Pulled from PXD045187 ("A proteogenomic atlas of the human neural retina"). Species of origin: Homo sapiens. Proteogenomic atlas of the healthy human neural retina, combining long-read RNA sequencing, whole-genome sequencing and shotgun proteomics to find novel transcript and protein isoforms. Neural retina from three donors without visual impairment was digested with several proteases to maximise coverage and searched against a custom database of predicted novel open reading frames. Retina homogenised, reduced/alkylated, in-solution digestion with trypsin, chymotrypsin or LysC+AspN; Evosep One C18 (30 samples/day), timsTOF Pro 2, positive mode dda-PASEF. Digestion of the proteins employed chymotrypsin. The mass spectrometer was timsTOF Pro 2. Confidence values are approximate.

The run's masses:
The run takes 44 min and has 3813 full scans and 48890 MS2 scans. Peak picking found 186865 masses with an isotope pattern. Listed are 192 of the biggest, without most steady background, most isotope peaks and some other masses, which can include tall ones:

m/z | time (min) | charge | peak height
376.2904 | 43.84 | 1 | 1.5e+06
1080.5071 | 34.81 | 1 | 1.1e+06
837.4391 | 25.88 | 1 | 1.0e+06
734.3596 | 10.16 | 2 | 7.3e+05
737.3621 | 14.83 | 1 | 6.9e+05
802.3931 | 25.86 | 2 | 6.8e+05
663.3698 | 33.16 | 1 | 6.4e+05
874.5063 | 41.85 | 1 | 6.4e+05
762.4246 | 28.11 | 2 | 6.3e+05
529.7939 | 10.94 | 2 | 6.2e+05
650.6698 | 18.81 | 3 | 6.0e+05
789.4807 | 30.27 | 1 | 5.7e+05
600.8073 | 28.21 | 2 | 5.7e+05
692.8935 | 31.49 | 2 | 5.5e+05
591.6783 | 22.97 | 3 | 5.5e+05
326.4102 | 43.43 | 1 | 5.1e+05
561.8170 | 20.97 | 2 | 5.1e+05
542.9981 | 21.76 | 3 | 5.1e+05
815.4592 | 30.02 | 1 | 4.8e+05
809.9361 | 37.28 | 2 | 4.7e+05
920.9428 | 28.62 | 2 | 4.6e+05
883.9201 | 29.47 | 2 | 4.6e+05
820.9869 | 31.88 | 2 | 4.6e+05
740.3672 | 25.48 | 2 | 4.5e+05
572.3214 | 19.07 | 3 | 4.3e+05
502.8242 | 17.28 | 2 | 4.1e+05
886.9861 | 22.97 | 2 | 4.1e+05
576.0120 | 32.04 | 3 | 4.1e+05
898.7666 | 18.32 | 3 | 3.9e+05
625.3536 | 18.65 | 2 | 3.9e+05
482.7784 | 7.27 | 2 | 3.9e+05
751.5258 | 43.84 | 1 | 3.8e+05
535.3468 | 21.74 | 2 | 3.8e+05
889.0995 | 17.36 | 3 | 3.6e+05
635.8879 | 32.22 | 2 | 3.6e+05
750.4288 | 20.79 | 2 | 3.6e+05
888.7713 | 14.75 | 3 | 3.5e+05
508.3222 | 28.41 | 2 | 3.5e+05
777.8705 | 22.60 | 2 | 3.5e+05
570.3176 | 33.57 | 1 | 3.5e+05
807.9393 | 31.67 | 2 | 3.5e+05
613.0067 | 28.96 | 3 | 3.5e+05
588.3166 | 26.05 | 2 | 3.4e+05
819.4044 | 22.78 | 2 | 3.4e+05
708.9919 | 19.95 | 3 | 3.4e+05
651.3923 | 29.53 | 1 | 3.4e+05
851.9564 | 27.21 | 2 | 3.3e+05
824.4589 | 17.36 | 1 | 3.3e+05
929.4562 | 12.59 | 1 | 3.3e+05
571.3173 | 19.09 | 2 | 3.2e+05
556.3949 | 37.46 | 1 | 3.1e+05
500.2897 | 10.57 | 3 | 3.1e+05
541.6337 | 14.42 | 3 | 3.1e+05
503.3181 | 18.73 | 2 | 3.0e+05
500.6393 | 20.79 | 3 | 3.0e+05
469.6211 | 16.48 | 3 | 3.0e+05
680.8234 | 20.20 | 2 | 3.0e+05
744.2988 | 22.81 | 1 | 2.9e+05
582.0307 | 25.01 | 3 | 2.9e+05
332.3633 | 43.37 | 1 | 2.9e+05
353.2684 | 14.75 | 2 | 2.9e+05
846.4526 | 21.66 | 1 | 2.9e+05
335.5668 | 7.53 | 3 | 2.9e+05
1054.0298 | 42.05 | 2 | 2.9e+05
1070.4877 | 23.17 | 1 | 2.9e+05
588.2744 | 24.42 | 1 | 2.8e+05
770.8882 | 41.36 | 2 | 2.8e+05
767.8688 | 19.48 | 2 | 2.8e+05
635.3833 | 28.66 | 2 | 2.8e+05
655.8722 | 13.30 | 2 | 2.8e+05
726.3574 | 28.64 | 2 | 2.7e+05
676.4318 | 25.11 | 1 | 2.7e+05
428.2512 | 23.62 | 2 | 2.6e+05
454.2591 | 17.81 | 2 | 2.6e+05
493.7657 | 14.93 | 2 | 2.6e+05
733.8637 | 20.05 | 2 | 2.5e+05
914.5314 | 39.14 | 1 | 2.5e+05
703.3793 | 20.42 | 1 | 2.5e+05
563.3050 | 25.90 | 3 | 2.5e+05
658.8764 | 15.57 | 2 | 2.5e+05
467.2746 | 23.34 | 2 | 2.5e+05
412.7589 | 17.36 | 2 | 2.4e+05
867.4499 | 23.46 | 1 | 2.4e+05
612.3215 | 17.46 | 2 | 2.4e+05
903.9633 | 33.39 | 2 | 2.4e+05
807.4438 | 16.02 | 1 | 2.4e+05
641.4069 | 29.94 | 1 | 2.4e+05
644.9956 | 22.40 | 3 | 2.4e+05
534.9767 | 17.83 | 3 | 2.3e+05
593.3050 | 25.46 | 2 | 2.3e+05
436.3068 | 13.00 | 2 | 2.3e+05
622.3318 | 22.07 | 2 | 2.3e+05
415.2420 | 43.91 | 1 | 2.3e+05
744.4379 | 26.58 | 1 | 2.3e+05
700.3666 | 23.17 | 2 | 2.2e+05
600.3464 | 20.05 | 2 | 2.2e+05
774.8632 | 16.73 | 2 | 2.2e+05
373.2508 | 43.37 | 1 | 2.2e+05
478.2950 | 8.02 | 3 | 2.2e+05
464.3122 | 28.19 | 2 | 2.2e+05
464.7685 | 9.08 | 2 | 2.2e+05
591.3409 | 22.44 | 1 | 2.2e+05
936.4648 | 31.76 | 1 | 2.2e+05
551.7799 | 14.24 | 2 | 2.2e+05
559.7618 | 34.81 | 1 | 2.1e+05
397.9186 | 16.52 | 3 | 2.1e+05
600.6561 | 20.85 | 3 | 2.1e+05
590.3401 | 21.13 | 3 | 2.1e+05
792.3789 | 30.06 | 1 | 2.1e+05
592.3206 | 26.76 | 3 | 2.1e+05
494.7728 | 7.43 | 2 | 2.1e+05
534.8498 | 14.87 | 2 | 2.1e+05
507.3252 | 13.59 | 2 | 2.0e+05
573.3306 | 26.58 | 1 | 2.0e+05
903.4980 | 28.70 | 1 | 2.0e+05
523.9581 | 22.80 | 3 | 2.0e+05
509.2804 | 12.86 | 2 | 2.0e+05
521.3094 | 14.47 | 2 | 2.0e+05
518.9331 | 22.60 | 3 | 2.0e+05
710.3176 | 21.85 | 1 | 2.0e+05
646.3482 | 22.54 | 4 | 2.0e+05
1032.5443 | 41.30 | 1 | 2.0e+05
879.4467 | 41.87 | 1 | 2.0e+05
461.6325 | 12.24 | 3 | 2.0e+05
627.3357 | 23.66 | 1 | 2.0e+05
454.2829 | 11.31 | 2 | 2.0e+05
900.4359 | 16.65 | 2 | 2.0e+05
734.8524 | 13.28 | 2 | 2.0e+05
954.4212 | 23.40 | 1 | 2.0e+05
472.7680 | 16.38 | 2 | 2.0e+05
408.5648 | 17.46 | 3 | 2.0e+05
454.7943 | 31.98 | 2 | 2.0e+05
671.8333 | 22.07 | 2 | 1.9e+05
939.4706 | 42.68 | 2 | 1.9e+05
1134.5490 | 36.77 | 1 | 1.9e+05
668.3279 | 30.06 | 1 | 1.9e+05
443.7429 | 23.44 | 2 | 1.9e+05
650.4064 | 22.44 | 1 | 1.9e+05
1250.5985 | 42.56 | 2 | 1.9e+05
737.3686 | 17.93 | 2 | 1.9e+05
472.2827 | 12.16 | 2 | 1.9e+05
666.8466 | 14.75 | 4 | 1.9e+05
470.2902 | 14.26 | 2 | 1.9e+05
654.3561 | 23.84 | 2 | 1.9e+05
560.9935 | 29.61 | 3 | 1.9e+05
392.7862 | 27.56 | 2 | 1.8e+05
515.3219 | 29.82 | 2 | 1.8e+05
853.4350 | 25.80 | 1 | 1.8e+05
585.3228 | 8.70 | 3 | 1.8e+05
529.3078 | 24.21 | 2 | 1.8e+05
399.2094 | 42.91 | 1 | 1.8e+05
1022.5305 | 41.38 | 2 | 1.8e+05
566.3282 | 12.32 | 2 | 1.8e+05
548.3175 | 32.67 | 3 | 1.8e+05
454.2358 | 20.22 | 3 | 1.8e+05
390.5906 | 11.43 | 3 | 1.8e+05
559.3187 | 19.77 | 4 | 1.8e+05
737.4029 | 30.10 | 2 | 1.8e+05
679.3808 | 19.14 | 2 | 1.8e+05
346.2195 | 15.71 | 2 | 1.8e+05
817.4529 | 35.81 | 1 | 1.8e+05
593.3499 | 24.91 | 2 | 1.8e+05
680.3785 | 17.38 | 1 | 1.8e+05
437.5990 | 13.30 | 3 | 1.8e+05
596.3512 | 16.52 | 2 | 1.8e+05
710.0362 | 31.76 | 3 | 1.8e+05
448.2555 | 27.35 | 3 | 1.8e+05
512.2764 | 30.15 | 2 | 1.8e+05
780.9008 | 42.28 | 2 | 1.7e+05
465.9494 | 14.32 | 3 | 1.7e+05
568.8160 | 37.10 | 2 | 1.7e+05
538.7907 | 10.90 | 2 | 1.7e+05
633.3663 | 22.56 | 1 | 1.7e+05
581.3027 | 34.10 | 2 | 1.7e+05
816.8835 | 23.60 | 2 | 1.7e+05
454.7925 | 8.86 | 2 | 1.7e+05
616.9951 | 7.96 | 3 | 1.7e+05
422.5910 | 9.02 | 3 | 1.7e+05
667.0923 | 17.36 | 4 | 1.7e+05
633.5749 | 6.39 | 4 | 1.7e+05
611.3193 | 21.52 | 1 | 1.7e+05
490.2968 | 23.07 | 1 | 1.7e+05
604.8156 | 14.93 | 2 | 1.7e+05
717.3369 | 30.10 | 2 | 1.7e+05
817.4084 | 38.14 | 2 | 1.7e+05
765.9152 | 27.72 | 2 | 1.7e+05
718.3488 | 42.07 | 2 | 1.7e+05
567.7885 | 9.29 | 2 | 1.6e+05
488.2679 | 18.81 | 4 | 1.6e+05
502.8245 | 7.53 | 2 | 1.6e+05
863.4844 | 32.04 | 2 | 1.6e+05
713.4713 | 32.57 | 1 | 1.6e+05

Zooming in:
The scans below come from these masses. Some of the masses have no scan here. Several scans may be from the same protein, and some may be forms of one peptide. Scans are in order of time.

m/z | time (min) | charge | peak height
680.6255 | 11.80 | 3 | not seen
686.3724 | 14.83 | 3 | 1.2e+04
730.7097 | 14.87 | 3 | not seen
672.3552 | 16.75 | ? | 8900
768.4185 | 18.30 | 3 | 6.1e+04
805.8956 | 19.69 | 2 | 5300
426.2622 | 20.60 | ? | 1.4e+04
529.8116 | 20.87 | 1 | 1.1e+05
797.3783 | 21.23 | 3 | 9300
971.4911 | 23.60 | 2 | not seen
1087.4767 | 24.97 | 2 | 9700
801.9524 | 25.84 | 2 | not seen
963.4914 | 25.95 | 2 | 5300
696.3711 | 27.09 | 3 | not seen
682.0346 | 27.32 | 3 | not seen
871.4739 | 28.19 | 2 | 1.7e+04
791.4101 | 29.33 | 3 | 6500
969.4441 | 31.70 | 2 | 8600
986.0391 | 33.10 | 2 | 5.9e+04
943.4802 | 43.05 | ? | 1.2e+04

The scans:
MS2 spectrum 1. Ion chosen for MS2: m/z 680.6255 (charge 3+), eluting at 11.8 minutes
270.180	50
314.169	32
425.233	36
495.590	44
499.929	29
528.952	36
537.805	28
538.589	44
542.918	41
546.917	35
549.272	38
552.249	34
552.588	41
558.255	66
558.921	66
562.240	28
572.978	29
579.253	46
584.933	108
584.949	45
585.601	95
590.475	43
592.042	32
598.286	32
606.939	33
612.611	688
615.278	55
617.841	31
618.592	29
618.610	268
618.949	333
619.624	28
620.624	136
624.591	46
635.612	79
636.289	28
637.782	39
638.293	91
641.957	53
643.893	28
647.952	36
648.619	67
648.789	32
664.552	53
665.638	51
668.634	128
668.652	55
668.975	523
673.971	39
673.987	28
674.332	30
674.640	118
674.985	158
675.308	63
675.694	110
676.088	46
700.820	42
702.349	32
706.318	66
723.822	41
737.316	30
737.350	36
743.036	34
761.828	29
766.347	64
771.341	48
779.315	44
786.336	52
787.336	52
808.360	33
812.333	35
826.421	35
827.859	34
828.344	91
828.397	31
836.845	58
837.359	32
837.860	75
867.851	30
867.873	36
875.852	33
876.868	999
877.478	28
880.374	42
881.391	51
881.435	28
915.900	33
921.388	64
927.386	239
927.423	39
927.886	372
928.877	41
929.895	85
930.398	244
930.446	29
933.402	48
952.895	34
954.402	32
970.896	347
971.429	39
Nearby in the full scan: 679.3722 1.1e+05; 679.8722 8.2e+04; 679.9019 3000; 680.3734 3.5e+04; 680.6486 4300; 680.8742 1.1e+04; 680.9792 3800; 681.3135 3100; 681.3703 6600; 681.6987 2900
Assigned peaks: 637.782 (y12²⁺); 706.318 (y13²⁺ +H); 828.344 (y15²⁺ +DE); 876.868 (y16²⁺ +P); 927.386 (y17²⁺ +T); 618.592 (y17³⁺); 970.896 (y18²⁺ +S); 766.347 (b7); 615.278 (b12²⁺); 808.360 (b15²⁺ +RDD); 836.845 (b16²⁺ +G); 880.374 (b17²⁺ +S); 929.895 (b18²⁺ +V); 552.249 (y10-NH3²⁺); 761.828 (y14-H2O²⁺); 867.851 (y16-H2O²⁺); 827.859 (b16-H2O²⁺); 921.388 (b18-NH3²⁺); 674.640 (parent-H2O³⁺); 674.985 (parent-H2O³⁺+i); 675.308 (parent-H2O³⁺+2i); 837.359 (b16²⁺+i); 927.886 (y17²⁺+i)
ID: VSTPDEHPGGHDRDDGSVY (prob. 99%)
Protein: Synemin (SYNM, O15061)

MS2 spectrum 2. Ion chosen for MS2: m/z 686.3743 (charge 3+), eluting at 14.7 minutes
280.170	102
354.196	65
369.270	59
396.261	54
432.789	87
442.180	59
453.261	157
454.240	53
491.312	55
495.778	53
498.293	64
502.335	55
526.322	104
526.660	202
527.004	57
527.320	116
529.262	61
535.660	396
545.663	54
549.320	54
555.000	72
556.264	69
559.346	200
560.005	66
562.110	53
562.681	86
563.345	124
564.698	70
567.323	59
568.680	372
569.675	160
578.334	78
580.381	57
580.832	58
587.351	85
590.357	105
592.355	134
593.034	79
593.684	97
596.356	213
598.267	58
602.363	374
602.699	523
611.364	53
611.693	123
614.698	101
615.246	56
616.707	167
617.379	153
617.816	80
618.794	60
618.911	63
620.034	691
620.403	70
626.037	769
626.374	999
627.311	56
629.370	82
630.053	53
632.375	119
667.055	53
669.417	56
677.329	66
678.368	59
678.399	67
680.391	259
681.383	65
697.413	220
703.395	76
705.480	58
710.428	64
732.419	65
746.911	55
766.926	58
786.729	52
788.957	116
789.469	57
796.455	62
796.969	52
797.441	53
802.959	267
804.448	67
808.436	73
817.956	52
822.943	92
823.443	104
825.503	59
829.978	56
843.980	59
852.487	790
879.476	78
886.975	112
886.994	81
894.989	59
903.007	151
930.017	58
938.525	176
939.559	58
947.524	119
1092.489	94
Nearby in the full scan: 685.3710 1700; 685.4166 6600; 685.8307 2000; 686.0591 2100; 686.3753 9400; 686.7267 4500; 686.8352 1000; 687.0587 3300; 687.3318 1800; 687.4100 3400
Assigned peaks: 703.395 (y6); 822.943 (y15²⁺); 886.994 (y16²⁺ +K); 629.370 (y17³⁺ +I); 626.374 (b6); 697.413 (b7 +A); 825.503 (b8 +K); 802.959 (b15²⁺); 852.487 (b16²⁺ +V); 903.007 (b17²⁺ +T); 938.525 (b18²⁺ +A); 611.364 (b12-H2O²⁺); 843.980 (b16-NH3²⁺); 930.017 (b18-NH3²⁺); 669.417 (a7); 680.391 (parent-H2O³⁺); 823.443 (y15²⁺+i)
ID: GNIKNVAKTANKDHLVTAY (prob. 99%)
Protein: Peptidyl-prolyl cis-trans isomerase FKBP3 (FKBP3, Q00688)

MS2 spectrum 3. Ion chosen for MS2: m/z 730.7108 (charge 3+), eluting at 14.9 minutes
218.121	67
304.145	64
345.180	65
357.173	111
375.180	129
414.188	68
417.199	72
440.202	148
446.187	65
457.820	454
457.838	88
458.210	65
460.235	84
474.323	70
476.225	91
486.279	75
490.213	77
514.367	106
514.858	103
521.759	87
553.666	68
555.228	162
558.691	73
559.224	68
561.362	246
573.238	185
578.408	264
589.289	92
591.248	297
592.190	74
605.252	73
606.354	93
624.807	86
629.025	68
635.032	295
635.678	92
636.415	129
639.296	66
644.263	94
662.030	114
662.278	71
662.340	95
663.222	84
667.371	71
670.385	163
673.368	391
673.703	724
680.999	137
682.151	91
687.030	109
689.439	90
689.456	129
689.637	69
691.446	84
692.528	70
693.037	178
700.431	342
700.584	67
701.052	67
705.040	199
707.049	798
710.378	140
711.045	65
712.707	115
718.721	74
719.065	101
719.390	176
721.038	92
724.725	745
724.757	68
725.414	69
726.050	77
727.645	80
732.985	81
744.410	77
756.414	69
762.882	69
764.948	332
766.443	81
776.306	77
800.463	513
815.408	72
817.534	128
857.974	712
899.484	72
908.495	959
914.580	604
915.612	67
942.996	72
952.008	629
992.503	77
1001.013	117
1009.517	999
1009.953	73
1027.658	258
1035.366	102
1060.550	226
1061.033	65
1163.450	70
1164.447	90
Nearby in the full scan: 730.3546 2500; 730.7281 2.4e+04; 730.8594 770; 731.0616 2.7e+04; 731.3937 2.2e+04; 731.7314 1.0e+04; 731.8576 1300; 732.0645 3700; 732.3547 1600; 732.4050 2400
Assigned peaks: 474.323 (y4); 689.439 (y6 +KS); 817.534 (y7 +K); 914.580 (y8 +P); 1027.658 (y9 +I); 578.408 (y10²⁺ +K); 700.431 (y12²⁺ +ED); 764.948 (y13²⁺ +E); 800.463 (y14²⁺ +A); 857.974 (y15²⁺ +D); 908.495 (y16²⁺ +T); 952.008 (y17²⁺ +S); 1009.517 (y18²⁺ +D); 591.248 (b6); 662.278 (b7 +A); 1035.366 (b10 +EED); 1163.450 (b11 +K); 815.408 (b15²⁺); 756.414 (y13-NH3²⁺); 899.484 (y16-H2O²⁺); 1001.013 (y18-NH3²⁺); 573.238 (b6-H2O); 644.263 (b7-H2O); 942.996 (b18-H2O²⁺); 724.725 (parent-H2O³⁺); 1164.447 (b11+i)
ID: ATDSTDAEEDKIPKKSSVRL (prob. 99%)
Protein: S-arrestin (SAG, P10523)

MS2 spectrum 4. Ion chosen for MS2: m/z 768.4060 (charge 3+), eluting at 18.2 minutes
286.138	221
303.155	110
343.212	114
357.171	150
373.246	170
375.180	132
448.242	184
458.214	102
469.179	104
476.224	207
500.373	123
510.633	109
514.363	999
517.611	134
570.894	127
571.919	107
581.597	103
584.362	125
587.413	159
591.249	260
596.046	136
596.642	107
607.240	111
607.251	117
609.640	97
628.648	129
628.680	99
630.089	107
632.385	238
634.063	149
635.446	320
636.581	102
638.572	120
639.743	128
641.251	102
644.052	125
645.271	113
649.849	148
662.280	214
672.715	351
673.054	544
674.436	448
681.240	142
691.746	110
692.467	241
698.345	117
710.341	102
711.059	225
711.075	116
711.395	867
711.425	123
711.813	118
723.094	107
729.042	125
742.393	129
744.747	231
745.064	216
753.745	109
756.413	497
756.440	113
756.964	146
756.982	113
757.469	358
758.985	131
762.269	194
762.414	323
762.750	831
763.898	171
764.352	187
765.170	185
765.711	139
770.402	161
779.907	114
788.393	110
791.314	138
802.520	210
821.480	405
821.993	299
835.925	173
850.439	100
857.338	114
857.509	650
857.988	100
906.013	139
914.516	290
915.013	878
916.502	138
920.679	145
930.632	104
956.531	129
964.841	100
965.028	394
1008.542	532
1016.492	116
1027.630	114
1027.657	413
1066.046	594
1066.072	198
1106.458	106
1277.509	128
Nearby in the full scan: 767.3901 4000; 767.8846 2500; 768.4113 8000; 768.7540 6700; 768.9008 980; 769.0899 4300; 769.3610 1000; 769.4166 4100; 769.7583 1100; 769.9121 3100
Compared with scan 3, this peptide measures about 113.09 Da heavier. The peaks in common include that scan's b6 and b7. Shifted by that mass, divided by the ion's charge: scan 3's y4 to 587.413 (y5 here), y6 to 802.520 (y7 here), y7 to 930.632 (y8 here), y8 to 1027.657 (y9 here), y12²⁺ to 756.964 (y13²⁺ here).
Assigned peaks: 500.373 (y4); 587.413 (y5 +S); 674.436 (y6 +S); 802.520 (y7 +K); 930.632 (y8 +K); 1027.657 (y9 +P); 570.894 (y10²⁺ +I); 692.467 (y12²⁺ +DK); 756.964 (y13²⁺ +E); 821.480 (y14²⁺ +E); 914.516 (y16²⁺ +DA); 965.028 (y17²⁺ +T); 1008.542 (y18²⁺ +S); 672.715 (y18³⁺); 1066.072 (y19²⁺ +D); 711.059 (y19³⁺); 591.249 (b6); 662.280 (b7 +A); 791.314 (b8 +E); 906.013 (y16-NH3²⁺); 956.531 (y17-NH3²⁺); 850.439 (b16-NH3²⁺); 762.414 (parent-H2O³⁺); 762.750 (parent-NH3³⁺); 343.212 (internal SVR); 673.054 (y18³⁺+i); 821.993 (y14²⁺+i)
ID: ATDSTDAEEDKIPKKSSVRLL (prob. 99%)
Protein: S-arrestin (SAG, P10523)

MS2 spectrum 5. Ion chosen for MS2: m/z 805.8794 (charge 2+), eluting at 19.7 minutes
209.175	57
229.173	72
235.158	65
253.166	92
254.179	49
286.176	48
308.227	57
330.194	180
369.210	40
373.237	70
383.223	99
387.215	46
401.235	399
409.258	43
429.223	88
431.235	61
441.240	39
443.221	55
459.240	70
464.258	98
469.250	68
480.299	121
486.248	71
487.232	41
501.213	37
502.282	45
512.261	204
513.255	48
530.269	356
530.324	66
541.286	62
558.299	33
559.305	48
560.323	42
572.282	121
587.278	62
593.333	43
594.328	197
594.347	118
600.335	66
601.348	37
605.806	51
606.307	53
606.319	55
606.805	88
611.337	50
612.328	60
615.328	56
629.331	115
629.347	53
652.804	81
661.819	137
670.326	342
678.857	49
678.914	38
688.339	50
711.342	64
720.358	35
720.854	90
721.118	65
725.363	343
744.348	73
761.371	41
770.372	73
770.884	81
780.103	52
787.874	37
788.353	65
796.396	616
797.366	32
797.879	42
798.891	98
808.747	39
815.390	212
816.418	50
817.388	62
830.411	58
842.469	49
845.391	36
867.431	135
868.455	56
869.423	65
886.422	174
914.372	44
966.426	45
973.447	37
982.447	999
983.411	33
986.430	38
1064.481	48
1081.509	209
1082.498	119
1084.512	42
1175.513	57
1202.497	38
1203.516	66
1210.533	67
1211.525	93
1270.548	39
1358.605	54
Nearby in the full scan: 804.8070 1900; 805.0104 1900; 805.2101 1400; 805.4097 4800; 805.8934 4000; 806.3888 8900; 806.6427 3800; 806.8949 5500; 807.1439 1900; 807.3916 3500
Assigned peaks: 594.328 (y5); 725.363 (y6 +M); 796.396 (y7 +A); 867.431 (y8 +A); 982.447 (y9 +D); 1081.509 (y10 +V); 541.286 (y10²⁺); 1210.533 (y11 +E); 605.806 (y11²⁺); 670.326 (y12²⁺ +E); 770.372 (y14²⁺ +TV); 530.269 (b5); 629.331 (b6 +V); 744.348 (b7 +D); 815.390 (b8 +A); 886.422 (b9 +A); 1202.497 (b12 +MNA); 1358.605 (b13 +R); 1064.481 (y10-NH3); 661.819 (y12-NH3²⁺); 711.342 (y13-NH3²⁺); 761.371 (y14-H2O²⁺); 797.366 (parent-NH3²⁺); 606.307 (y11²⁺+i); 606.319 (y11²⁺+i); 770.884 (y14²⁺+i); 797.879 (parent-NH3²⁺+i); 1082.498 (y10+i); 1211.525 (y11+i)
ID: ATVEEVDAAMNARPH (prob. 99%)
Protein: Heterogeneous nuclear ribonucleoprotein A1 (HNRNPA1, P09651) (or a close relative)

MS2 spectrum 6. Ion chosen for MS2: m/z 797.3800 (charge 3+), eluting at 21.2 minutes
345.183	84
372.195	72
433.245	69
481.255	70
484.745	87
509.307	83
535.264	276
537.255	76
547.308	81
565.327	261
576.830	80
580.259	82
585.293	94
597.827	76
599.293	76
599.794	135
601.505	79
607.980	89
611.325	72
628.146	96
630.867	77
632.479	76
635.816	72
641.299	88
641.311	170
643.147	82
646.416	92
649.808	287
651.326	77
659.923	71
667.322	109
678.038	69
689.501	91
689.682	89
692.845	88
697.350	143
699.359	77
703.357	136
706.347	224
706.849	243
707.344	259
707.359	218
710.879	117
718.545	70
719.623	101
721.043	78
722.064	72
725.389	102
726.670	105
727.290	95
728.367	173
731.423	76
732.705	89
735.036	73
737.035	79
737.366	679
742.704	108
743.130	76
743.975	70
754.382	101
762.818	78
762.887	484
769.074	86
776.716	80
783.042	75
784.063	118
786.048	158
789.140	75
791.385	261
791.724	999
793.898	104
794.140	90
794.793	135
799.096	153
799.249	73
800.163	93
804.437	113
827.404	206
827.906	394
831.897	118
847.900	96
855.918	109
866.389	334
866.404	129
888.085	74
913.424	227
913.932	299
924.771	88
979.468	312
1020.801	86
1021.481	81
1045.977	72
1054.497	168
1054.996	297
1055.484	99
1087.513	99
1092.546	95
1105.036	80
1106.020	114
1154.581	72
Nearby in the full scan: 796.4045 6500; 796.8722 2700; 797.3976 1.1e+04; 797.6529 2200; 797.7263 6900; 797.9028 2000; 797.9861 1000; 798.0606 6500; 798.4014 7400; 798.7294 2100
Assigned peaks: 737.366 (y7); 866.389 (y8 +E); 979.468 (y9 +L); 1092.546 (y10 +L); 831.897 (y15²⁺); 728.367 (b6); 535.264 (b9²⁺ +HCT); 599.293 (b10²⁺ +Q); 649.808 (b11²⁺ +T); 706.347 (b12²⁺ +L); 762.887 (b13²⁺ +L); 827.404 (b14²⁺ +E); 855.918 (b15²⁺ +G); 913.424 (b16²⁺ +D); 1054.497 (b19²⁺ +GPK); 1105.036 (b20²⁺ +T); 547.308 (y5-H2O); 481.255 (y9-H2O²⁺); 703.357 (y13-NH3²⁺); 641.299 (b11-NH3²⁺); 697.350 (b12-H2O²⁺); 754.382 (b13-NH3²⁺); 1045.977 (b19-NH3²⁺); 791.385 (parent-H2O³⁺); 791.724 (parent-NH3³⁺); 372.195 (internal ENK); 706.849 (b12²⁺+i); 707.344 (b12²⁺+2i); 707.359 (b12²⁺+2i); 827.906 (b14²⁺+i); 913.932 (b16²⁺+i); 1054.996 (b19²⁺+i); 1055.484 (b19²⁺+2i)
ID: ENENKIHCTQTLLEGDGPKTY (prob. 99%)
Protein: Cellular retinoic acid-binding protein 1 (CRABP1, P29762)

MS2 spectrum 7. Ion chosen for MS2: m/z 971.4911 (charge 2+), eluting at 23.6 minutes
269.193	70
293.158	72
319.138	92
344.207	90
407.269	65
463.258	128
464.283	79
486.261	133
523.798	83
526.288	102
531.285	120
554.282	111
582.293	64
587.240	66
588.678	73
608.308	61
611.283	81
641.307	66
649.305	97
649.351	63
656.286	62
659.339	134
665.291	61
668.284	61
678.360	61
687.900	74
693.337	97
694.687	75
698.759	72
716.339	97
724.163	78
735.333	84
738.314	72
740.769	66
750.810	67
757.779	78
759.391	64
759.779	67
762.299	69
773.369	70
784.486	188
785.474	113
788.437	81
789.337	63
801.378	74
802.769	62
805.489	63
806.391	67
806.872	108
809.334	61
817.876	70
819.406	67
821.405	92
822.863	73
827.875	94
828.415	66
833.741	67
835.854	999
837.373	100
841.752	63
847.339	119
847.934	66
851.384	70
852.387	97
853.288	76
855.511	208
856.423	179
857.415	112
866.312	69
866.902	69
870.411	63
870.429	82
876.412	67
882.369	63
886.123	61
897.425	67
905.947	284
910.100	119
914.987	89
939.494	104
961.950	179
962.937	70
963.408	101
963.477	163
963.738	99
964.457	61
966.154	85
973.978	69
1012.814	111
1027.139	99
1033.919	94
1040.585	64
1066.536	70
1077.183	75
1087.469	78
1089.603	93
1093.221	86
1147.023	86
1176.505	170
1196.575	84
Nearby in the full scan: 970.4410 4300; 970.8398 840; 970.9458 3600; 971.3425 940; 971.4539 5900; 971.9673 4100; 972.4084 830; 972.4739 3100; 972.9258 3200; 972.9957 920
Assigned peaks: 784.486 (y7); 855.511 (y8 +A); 1040.585 (y10 +GQ); 659.339 (b6); 716.339 (b7 +G); 773.369 (b8 +G); 1087.469 (b11 +EGQ); 856.423 (b17²⁺); 905.947 (b18²⁺ +V); 641.307 (b6-H2O); 847.934 (b17-NH3²⁺); 897.425 (b18-NH3²⁺); 939.494 (parent-CH4SO²⁺)
ID: M[+15.9949]GNVLQGGEGQAPTRQAVL (prob. 90%)
Protein: Acetyl-CoA acetyltransferase, mitochondrial (ACAT1, P24752)

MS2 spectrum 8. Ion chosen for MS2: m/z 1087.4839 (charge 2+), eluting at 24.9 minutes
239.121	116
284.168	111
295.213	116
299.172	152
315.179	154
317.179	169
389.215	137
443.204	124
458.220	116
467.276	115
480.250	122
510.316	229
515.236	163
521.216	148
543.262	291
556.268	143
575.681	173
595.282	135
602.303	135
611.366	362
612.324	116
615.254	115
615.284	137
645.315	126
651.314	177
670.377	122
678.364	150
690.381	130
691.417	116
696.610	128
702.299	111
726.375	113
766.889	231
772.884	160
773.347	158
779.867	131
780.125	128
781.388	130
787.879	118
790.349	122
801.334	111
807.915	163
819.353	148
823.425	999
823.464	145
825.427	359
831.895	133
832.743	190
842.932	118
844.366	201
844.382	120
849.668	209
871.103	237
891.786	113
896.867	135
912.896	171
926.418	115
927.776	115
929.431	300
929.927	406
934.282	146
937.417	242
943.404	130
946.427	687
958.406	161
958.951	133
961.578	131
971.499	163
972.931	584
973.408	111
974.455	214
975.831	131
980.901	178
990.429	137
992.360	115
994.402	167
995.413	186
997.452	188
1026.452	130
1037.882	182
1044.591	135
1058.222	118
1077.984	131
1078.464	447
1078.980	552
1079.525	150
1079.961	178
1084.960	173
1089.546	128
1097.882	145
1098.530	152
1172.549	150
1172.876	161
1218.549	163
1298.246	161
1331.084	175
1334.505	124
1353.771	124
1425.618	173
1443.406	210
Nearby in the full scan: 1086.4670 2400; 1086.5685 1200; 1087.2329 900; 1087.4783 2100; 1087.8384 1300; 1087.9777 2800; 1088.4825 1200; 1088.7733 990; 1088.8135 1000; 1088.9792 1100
Assigned peaks: 726.375 (y6); 823.425 (y7 +P); 1172.549 (y10 +DSF); 929.431 (y17²⁺); 972.931 (y18²⁺ +S); 543.262 (b5); 773.347 (b7 +TE); 844.366 (b8 +A); 896.867 (b17²⁺); 946.427 (b18²⁺ +V); 1334.505 (b13-NH3); 937.417 (b18-H2O²⁺); 1078.464 (parent-H2O²⁺); 1078.980 (parent-NH3²⁺); 929.927 (y17²⁺+i)
ID: TQSPETEASADSFPDTKVTY (prob. 99%)
Protein: Synemin (SYNM, O15061)

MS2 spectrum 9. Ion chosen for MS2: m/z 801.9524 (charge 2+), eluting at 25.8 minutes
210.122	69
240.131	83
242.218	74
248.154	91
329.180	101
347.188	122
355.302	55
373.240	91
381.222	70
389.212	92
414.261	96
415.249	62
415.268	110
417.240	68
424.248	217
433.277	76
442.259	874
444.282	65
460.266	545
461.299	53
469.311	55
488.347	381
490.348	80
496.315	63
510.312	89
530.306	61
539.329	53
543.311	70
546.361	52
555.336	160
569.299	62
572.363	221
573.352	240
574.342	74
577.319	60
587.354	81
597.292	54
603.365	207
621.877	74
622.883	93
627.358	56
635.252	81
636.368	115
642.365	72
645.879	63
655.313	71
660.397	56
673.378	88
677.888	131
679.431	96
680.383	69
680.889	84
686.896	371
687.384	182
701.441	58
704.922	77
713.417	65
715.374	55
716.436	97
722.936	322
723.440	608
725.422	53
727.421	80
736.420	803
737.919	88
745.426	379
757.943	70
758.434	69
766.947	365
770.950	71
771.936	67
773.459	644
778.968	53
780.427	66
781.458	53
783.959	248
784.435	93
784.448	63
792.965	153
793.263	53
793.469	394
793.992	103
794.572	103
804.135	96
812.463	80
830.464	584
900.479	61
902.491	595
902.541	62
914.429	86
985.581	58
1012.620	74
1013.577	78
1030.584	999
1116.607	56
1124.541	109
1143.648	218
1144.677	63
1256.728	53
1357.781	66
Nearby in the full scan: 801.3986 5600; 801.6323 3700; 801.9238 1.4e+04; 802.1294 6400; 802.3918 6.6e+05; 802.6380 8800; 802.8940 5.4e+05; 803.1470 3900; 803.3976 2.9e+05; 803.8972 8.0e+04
Assigned peaks: 603.365 (y5); 716.436 (y6 +I); 773.459 (y7 +G); 902.491 (y8 +E); 1030.584 (y9 +K); 1143.648 (y10 +I); 572.363 (y10²⁺); 1256.728 (y11 +I); 1357.781 (y12 +T); 679.431 (y12²⁺); 722.936 (y13²⁺ +S); 573.352 (b6); 701.441 (b7 +K); 830.464 (b8 +E); 636.368 (b12²⁺); 686.896 (b13²⁺ +T); 736.420 (b14²⁺ +V); 1012.620 (y9-H2O); 1013.577 (y9-NH3); 757.943 (y14-NH3²⁺); 555.336 (b6-H2O); 812.463 (b8-H2O); 627.358 (b12-H2O²⁺); 677.888 (b13-H2O²⁺); 727.421 (b14-H2O²⁺); 792.965 (parent-H2O²⁺); 793.469 (parent-NH3²⁺); 389.212 (internal SSTI); 758.434 (y14-NH3²⁺+i)
ID: ASSTIIKEGIDRTVL (prob. 99%)
Protein: S-arrestin (SAG, P10523)

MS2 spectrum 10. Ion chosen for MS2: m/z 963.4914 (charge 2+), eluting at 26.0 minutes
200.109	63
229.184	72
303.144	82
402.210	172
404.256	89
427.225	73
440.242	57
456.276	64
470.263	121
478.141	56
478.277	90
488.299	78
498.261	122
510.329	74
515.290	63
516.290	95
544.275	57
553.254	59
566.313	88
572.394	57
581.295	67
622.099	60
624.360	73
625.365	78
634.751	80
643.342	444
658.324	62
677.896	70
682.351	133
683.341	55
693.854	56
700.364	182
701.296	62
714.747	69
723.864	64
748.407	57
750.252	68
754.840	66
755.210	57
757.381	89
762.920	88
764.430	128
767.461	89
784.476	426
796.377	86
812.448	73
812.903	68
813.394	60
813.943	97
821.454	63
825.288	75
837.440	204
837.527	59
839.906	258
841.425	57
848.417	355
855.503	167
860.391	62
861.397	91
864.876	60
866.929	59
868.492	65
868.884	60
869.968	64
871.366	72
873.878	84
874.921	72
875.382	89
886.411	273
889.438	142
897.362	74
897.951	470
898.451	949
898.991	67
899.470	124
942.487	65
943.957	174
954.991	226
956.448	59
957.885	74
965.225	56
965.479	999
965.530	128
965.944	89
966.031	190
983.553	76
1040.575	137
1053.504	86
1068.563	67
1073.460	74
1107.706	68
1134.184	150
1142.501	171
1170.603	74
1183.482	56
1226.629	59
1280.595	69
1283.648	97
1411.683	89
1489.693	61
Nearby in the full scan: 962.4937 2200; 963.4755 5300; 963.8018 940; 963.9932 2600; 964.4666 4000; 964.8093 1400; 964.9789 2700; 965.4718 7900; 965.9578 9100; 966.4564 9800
Against scan 7, this peptide measures about 16.00 Da lighter. Recurring here: that scan's y7, y8 and y10. Moved by the same mass, divided by the ion's charge: scan 7's b6 to 643.342, b8 to 757.381, b17²⁺ to 848.417, b18²⁺ to 897.951.
Assigned peaks: 784.476 (y7); 855.503 (y8 +A); 983.553 (y9 +Q); 1040.575 (y10 +G); 1226.629 (y12 +GE); 1283.648 (y13 +G); 1411.683 (y14 +Q); 762.920 (y15²⁺ +L); 812.448 (y16²⁺ +V); 643.342 (b6); 700.364 (b7 +G); 757.381 (b8 +G); 886.411 (b9 +E); 1142.501 (b12 +GQA); 812.903 (b16²⁺); 848.417 (b17²⁺ +A); 897.951 (b18²⁺ +V); 767.461 (y7-NH3); 837.527 (y8-H2O); 965.530 (y9-H2O); 682.351 (b7-H2O); 683.341 (b7-NH3); 1053.504 (b11-H2O); 839.906 (b17-NH3²⁺); 889.438 (b18-NH3²⁺); 954.991 (parent-NH3²⁺); 813.394 (b16²⁺+i); 898.451 (b18²⁺+i)
ID: MGNVLQGGEGQAPTRQAVL (prob. 99%)
Protein: Acetyl-CoA acetyltransferase, mitochondrial (ACAT1, P24752)

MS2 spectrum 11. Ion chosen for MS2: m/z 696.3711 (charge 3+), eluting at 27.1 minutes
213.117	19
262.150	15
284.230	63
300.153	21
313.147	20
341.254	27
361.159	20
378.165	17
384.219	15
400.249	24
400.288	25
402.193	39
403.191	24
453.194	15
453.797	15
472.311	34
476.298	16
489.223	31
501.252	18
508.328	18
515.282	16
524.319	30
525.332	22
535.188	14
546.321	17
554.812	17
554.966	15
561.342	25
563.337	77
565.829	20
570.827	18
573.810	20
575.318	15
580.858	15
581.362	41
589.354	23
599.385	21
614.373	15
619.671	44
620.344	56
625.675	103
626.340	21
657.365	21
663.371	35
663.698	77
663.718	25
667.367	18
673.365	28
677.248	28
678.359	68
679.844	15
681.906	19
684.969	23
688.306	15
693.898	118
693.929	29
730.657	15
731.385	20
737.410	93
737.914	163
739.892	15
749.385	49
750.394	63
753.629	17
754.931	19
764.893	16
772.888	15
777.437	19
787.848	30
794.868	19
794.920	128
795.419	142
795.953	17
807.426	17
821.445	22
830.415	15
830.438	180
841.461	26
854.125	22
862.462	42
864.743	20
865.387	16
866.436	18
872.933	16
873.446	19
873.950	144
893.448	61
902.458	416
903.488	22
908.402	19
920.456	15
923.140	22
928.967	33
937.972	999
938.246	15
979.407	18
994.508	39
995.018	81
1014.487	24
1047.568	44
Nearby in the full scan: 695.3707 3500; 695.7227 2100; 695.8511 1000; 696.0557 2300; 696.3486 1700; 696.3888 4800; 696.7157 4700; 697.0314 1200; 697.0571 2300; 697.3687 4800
Assigned peaks: 476.298 (y4); 563.337 (y5 +S); 678.359 (y6 +D); 749.385 (y7 +A); 862.462 (y8 +L); 1047.568 (y10 +GK); 580.858 (y11²⁺ +L); 693.898 (y13²⁺ +PE); 737.410 (y14²⁺ +S); 794.920 (y15²⁺ +D); 830.438 (y16²⁺ +A); 873.950 (y17²⁺ +S); 902.458 (y18²⁺ +G); 937.972 (y19²⁺ +A); 994.508 (y20²⁺ +L); 731.385 (y7-H2O); 515.282 (y10-H2O²⁺); 821.445 (y16-H2O²⁺); 893.448 (y18-H2O²⁺); 928.967 (y19-H2O²⁺); 300.153 (internal ELG); 737.914 (y14²⁺+i); 795.419 (y15²⁺+i); 995.018 (y20²⁺+i)
ID: VLAGSADSPELGKLADSSRTL (prob. 99%)
Protein: Synemin (SYNM, O15061)

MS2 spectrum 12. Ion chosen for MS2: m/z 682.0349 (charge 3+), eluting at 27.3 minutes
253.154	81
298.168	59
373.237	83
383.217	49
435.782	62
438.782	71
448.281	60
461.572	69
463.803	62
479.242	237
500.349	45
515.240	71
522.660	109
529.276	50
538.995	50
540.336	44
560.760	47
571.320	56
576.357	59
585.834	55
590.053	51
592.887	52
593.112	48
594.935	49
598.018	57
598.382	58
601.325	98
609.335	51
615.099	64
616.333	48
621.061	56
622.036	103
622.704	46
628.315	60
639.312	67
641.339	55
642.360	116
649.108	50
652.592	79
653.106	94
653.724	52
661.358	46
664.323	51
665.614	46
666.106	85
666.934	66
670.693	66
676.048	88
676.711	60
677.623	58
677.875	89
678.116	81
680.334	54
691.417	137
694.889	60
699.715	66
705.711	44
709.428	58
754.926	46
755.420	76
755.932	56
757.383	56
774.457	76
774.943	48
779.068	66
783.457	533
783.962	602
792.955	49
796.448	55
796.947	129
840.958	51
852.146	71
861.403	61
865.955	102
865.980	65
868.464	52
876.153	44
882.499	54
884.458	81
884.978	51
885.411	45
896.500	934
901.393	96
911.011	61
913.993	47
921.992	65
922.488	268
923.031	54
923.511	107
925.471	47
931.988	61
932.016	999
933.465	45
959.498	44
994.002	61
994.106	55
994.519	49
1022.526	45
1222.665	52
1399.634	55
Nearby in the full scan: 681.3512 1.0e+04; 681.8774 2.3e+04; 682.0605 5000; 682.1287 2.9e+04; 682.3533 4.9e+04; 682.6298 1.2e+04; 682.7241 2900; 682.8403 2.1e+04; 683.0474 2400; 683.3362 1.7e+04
Assigned peaks: 861.403 (y8); 865.955 (y16²⁺); 922.488 (y17²⁺ +L); 571.320 (b5); 642.360 (b6 +A); 691.417 (b13²⁺); 783.457 (b15²⁺ +PS); 896.500 (b17²⁺ +PE); 932.016 (b18²⁺ +A); 913.993 (y17-NH3²⁺); 774.457 (b15-H2O²⁺); 774.943 (b15-NH3²⁺); 923.031 (b18-H2O²⁺); 923.511 (b18-NH3²⁺); 676.048 (parent-H2O³⁺); 783.962 (b15²⁺+i)
ID: SILEQAAKKTLPTPSPEAY (prob. 99%)
Protein: Glutathione S-transferase theta-2B (GSTT2B, P0CG30) (or a close relative)

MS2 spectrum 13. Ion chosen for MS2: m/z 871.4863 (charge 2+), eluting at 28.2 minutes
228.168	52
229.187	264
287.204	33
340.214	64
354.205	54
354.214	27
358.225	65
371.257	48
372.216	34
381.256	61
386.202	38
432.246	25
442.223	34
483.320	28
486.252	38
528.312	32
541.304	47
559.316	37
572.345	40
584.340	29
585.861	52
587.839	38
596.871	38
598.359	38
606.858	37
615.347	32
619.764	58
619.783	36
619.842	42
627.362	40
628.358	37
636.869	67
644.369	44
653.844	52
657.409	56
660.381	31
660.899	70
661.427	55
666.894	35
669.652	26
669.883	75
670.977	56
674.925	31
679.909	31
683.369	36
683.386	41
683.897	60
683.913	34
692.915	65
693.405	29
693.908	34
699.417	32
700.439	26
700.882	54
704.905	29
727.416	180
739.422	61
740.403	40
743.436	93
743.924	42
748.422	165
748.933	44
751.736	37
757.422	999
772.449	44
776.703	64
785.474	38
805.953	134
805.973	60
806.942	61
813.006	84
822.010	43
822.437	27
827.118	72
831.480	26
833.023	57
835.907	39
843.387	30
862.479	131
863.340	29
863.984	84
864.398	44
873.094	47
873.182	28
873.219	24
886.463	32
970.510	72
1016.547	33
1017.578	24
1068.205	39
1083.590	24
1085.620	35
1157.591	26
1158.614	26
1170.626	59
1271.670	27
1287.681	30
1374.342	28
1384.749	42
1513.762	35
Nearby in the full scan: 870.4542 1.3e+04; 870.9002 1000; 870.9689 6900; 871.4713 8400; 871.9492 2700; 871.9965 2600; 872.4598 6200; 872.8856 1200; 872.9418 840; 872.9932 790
Assigned peaks: 572.345 (y5); 772.449 (y7 +LS); 727.416 (b7); 970.510 (b9 +KD); 1083.590 (b10 +L); 1170.626 (b11 +S); 1271.670 (b12 +T); 1384.749 (b13 +I); 692.915 (b13²⁺); 1513.762 (b14 +E); 757.422 (b14²⁺); 805.953 (b15²⁺ +P); 748.933 (y14-H2O²⁺); 627.362 (b12-H2O²⁺); 683.897 (b13-H2O²⁺); 748.422 (b14-H2O²⁺); 699.417 (a7); 862.479 (parent-H2O²⁺); 693.405 (b13²⁺+i); 693.908 (b13²⁺+2i)
ID: NLSGNKIKDLSTIEPL (prob. 70%) or NLSGNKLKDISTLEPL (prob. 25%)
Protein: Acidic leucine-rich nuclear phosphoprotein 32 family member A (ANP32A, P39687) (or a close relative)

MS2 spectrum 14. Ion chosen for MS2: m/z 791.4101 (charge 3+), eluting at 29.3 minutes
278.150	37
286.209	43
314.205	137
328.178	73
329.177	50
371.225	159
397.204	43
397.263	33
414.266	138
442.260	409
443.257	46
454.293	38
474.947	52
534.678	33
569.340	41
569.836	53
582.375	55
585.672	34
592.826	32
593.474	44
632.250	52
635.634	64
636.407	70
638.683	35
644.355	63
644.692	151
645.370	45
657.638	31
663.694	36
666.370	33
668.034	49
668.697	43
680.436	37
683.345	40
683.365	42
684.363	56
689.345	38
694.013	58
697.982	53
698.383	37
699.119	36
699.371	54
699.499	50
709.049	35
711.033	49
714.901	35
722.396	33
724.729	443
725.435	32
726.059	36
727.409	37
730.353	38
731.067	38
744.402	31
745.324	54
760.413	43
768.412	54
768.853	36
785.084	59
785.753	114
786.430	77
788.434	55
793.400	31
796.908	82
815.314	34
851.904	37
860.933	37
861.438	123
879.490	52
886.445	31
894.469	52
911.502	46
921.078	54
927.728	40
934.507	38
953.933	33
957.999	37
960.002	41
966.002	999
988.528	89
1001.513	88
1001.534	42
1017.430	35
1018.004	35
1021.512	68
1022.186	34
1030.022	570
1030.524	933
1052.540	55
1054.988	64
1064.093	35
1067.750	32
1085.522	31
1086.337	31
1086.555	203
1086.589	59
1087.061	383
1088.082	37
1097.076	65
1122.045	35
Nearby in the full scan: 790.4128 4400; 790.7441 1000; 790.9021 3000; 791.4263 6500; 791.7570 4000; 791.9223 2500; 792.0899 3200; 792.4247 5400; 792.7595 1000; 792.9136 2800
Assigned peaks: 666.370 (y5); 894.469 (y7 +VE); 768.412 (y12²⁺); 796.908 (y13²⁺ +G); 860.933 (y14²⁺ +Q); 966.002 (y16²⁺ +PI); 1001.513 (y17²⁺ +A); 1030.022 (y18²⁺ +G); 1086.589 (y19²⁺ +I); 724.729 (y19³⁺); 683.345 (b13²⁺); 988.528 (b18²⁺); 1052.540 (b19²⁺ +Q); 851.904 (y14-H2O²⁺); 1021.512 (y18-NH3²⁺); 1087.061 (b20-H2O²⁺); 785.753 (parent-NH3³⁺); 328.178 (internal GNR); 329.177 (internal LQS); 1030.524 (y18²⁺+i)
ID: AEIGAPIQGNREELVERLQSY (prob. 99%)
Protein: Splicing factor 3B subunit 2 (SF3B2, Q13435)

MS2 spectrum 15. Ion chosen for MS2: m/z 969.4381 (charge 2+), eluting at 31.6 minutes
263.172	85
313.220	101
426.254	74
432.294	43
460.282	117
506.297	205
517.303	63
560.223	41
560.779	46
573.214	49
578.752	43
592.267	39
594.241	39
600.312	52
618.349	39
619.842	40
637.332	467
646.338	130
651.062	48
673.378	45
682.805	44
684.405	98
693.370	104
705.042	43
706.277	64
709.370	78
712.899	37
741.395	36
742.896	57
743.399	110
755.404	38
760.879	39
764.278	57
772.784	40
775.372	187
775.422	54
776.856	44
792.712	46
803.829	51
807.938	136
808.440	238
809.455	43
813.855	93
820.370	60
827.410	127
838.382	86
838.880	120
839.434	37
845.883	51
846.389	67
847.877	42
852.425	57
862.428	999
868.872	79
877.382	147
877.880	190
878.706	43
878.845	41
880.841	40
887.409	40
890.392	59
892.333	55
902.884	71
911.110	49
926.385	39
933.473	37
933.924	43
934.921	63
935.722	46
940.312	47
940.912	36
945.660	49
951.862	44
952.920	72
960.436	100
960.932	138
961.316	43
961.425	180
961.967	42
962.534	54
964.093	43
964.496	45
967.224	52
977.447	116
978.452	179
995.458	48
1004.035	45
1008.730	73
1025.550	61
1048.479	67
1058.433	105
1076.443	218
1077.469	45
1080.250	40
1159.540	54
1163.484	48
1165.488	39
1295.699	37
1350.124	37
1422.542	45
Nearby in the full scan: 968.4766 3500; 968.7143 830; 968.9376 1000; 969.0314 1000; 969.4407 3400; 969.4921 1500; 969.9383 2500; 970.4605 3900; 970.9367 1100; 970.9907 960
Assigned peaks: 637.332 (y5); 862.428 (y8 +PGA); 977.447 (y9 +D); 1048.479 (y10 +A); 1163.484 (y11 +D); 877.382 (y16²⁺); 933.924 (y17²⁺ +L); 646.338 (b6); 775.372 (b7 +E); 890.392 (b8 +D); 961.425 (b9 +A); 1076.443 (b10 +D); 838.382 (b16²⁺); 868.872 (y16-NH3²⁺); 1058.433 (b10-H2O); 877.880 (b17-H2O²⁺); 960.436 (parent-H2O²⁺); 960.932 (parent-NH3²⁺); 838.880 (b16²⁺+i)
ID: ALQFGEEDADPGAMSRPF (prob. 99%)
Protein: Proteasome subunit alpha type-5 (PSMA5, P28066)

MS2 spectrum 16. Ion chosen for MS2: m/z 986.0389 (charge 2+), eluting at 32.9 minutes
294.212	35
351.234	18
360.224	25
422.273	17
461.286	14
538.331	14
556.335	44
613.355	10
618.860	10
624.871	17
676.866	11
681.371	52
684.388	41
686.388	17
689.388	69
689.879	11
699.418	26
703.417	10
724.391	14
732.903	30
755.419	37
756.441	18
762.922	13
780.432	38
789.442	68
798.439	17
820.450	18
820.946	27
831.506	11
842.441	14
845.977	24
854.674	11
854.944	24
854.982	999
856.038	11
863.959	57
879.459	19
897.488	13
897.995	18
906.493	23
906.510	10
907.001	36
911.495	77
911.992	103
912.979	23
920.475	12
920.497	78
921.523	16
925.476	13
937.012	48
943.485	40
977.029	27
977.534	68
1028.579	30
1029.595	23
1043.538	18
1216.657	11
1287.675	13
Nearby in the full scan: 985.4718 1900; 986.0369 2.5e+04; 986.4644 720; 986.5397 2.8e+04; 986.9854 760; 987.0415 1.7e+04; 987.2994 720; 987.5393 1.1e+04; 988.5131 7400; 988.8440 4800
Assigned peaks: 1028.579 (y9); 1216.657 (y11 +ST); 1287.675 (y12 +A); 854.982 (y17²⁺); 556.335 (b5); 613.355 (b6 +G); 684.388 (b7 +A); 755.419 (b8 +A); 842.441 (b9 +S); 943.485 (b10 +T); 820.450 (b16²⁺); 863.959 (b17²⁺ +S); 920.497 (b18²⁺ +L); 845.977 (y17-H2O²⁺); 925.476 (b10-H2O); 854.944 (b17-H2O²⁺); 911.495 (b18-H2O²⁺); 911.992 (b18-NH3²⁺); 977.029 (parent-H2O²⁺); 977.534 (parent-NH3²⁺); 820.946 (b16²⁺+i); 1029.595 (y9+i)
ID: VYPPVGAASTPTKLQESLL (prob. 99%)
Protein: S-arrestin (SAG, P10523)

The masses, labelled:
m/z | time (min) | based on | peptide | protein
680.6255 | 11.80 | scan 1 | VSTPDEHPGGHDRDDGSVY | SYNM
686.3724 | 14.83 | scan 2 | GNIKNVAKTANKDHLVTAY | FKBP3
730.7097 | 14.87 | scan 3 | ATDSTDAEEDKIPKKSSVRL | SAG
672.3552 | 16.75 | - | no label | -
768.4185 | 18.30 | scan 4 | ATDSTDAEEDKIPKKSSVRLL | SAG
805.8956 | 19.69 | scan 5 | ATVEEVDAAMNARPH | HNRNPA1 (or a close relative)
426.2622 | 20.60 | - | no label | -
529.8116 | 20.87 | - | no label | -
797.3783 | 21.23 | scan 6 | ENENKIHCTQTLLEGDGPKTY | CRABP1
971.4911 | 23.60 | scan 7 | M[+15.9949]GNVLQGGEGQAPTRQAVL | ACAT1
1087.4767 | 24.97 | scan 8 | TQSPETEASADSFPDTKVTY | SYNM
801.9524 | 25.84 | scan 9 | ASSTIIKEGIDRTVL | SAG
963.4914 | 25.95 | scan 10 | MGNVLQGGEGQAPTRQAVL | ACAT1
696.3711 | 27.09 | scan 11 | VLAGSADSPELGKLADSSRTL | SYNM
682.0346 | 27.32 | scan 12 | SILEQAAKKTLPTPSPEAY | GSTT2B (or a close relative)
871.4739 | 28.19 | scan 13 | NLSGNKIKDLSTIEPL (I or L uncertain) | ANP32A (or a close relative)
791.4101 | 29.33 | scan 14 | AEIGAPIQGNREELVERLQSY | SF3B2
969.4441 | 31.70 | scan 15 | ALQFGEEDADPGAMSRPF | PSMA5
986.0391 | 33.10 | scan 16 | VYPPVGAASTPTKLQESLL | SAG
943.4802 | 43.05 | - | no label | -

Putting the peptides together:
- Scans 1, 8 and 11: 3 peptides of Synemin (SYNM, O15061). These scans cover residues 651-670, 832-850 and 1428-1448 of its 1565 residues.
- Scans 3, 4, 9 and 16: 4 peptides of S-arrestin (SAG, P10523). These scans cover residues 94-112, 157-177 and 311-325 of its 405 residues.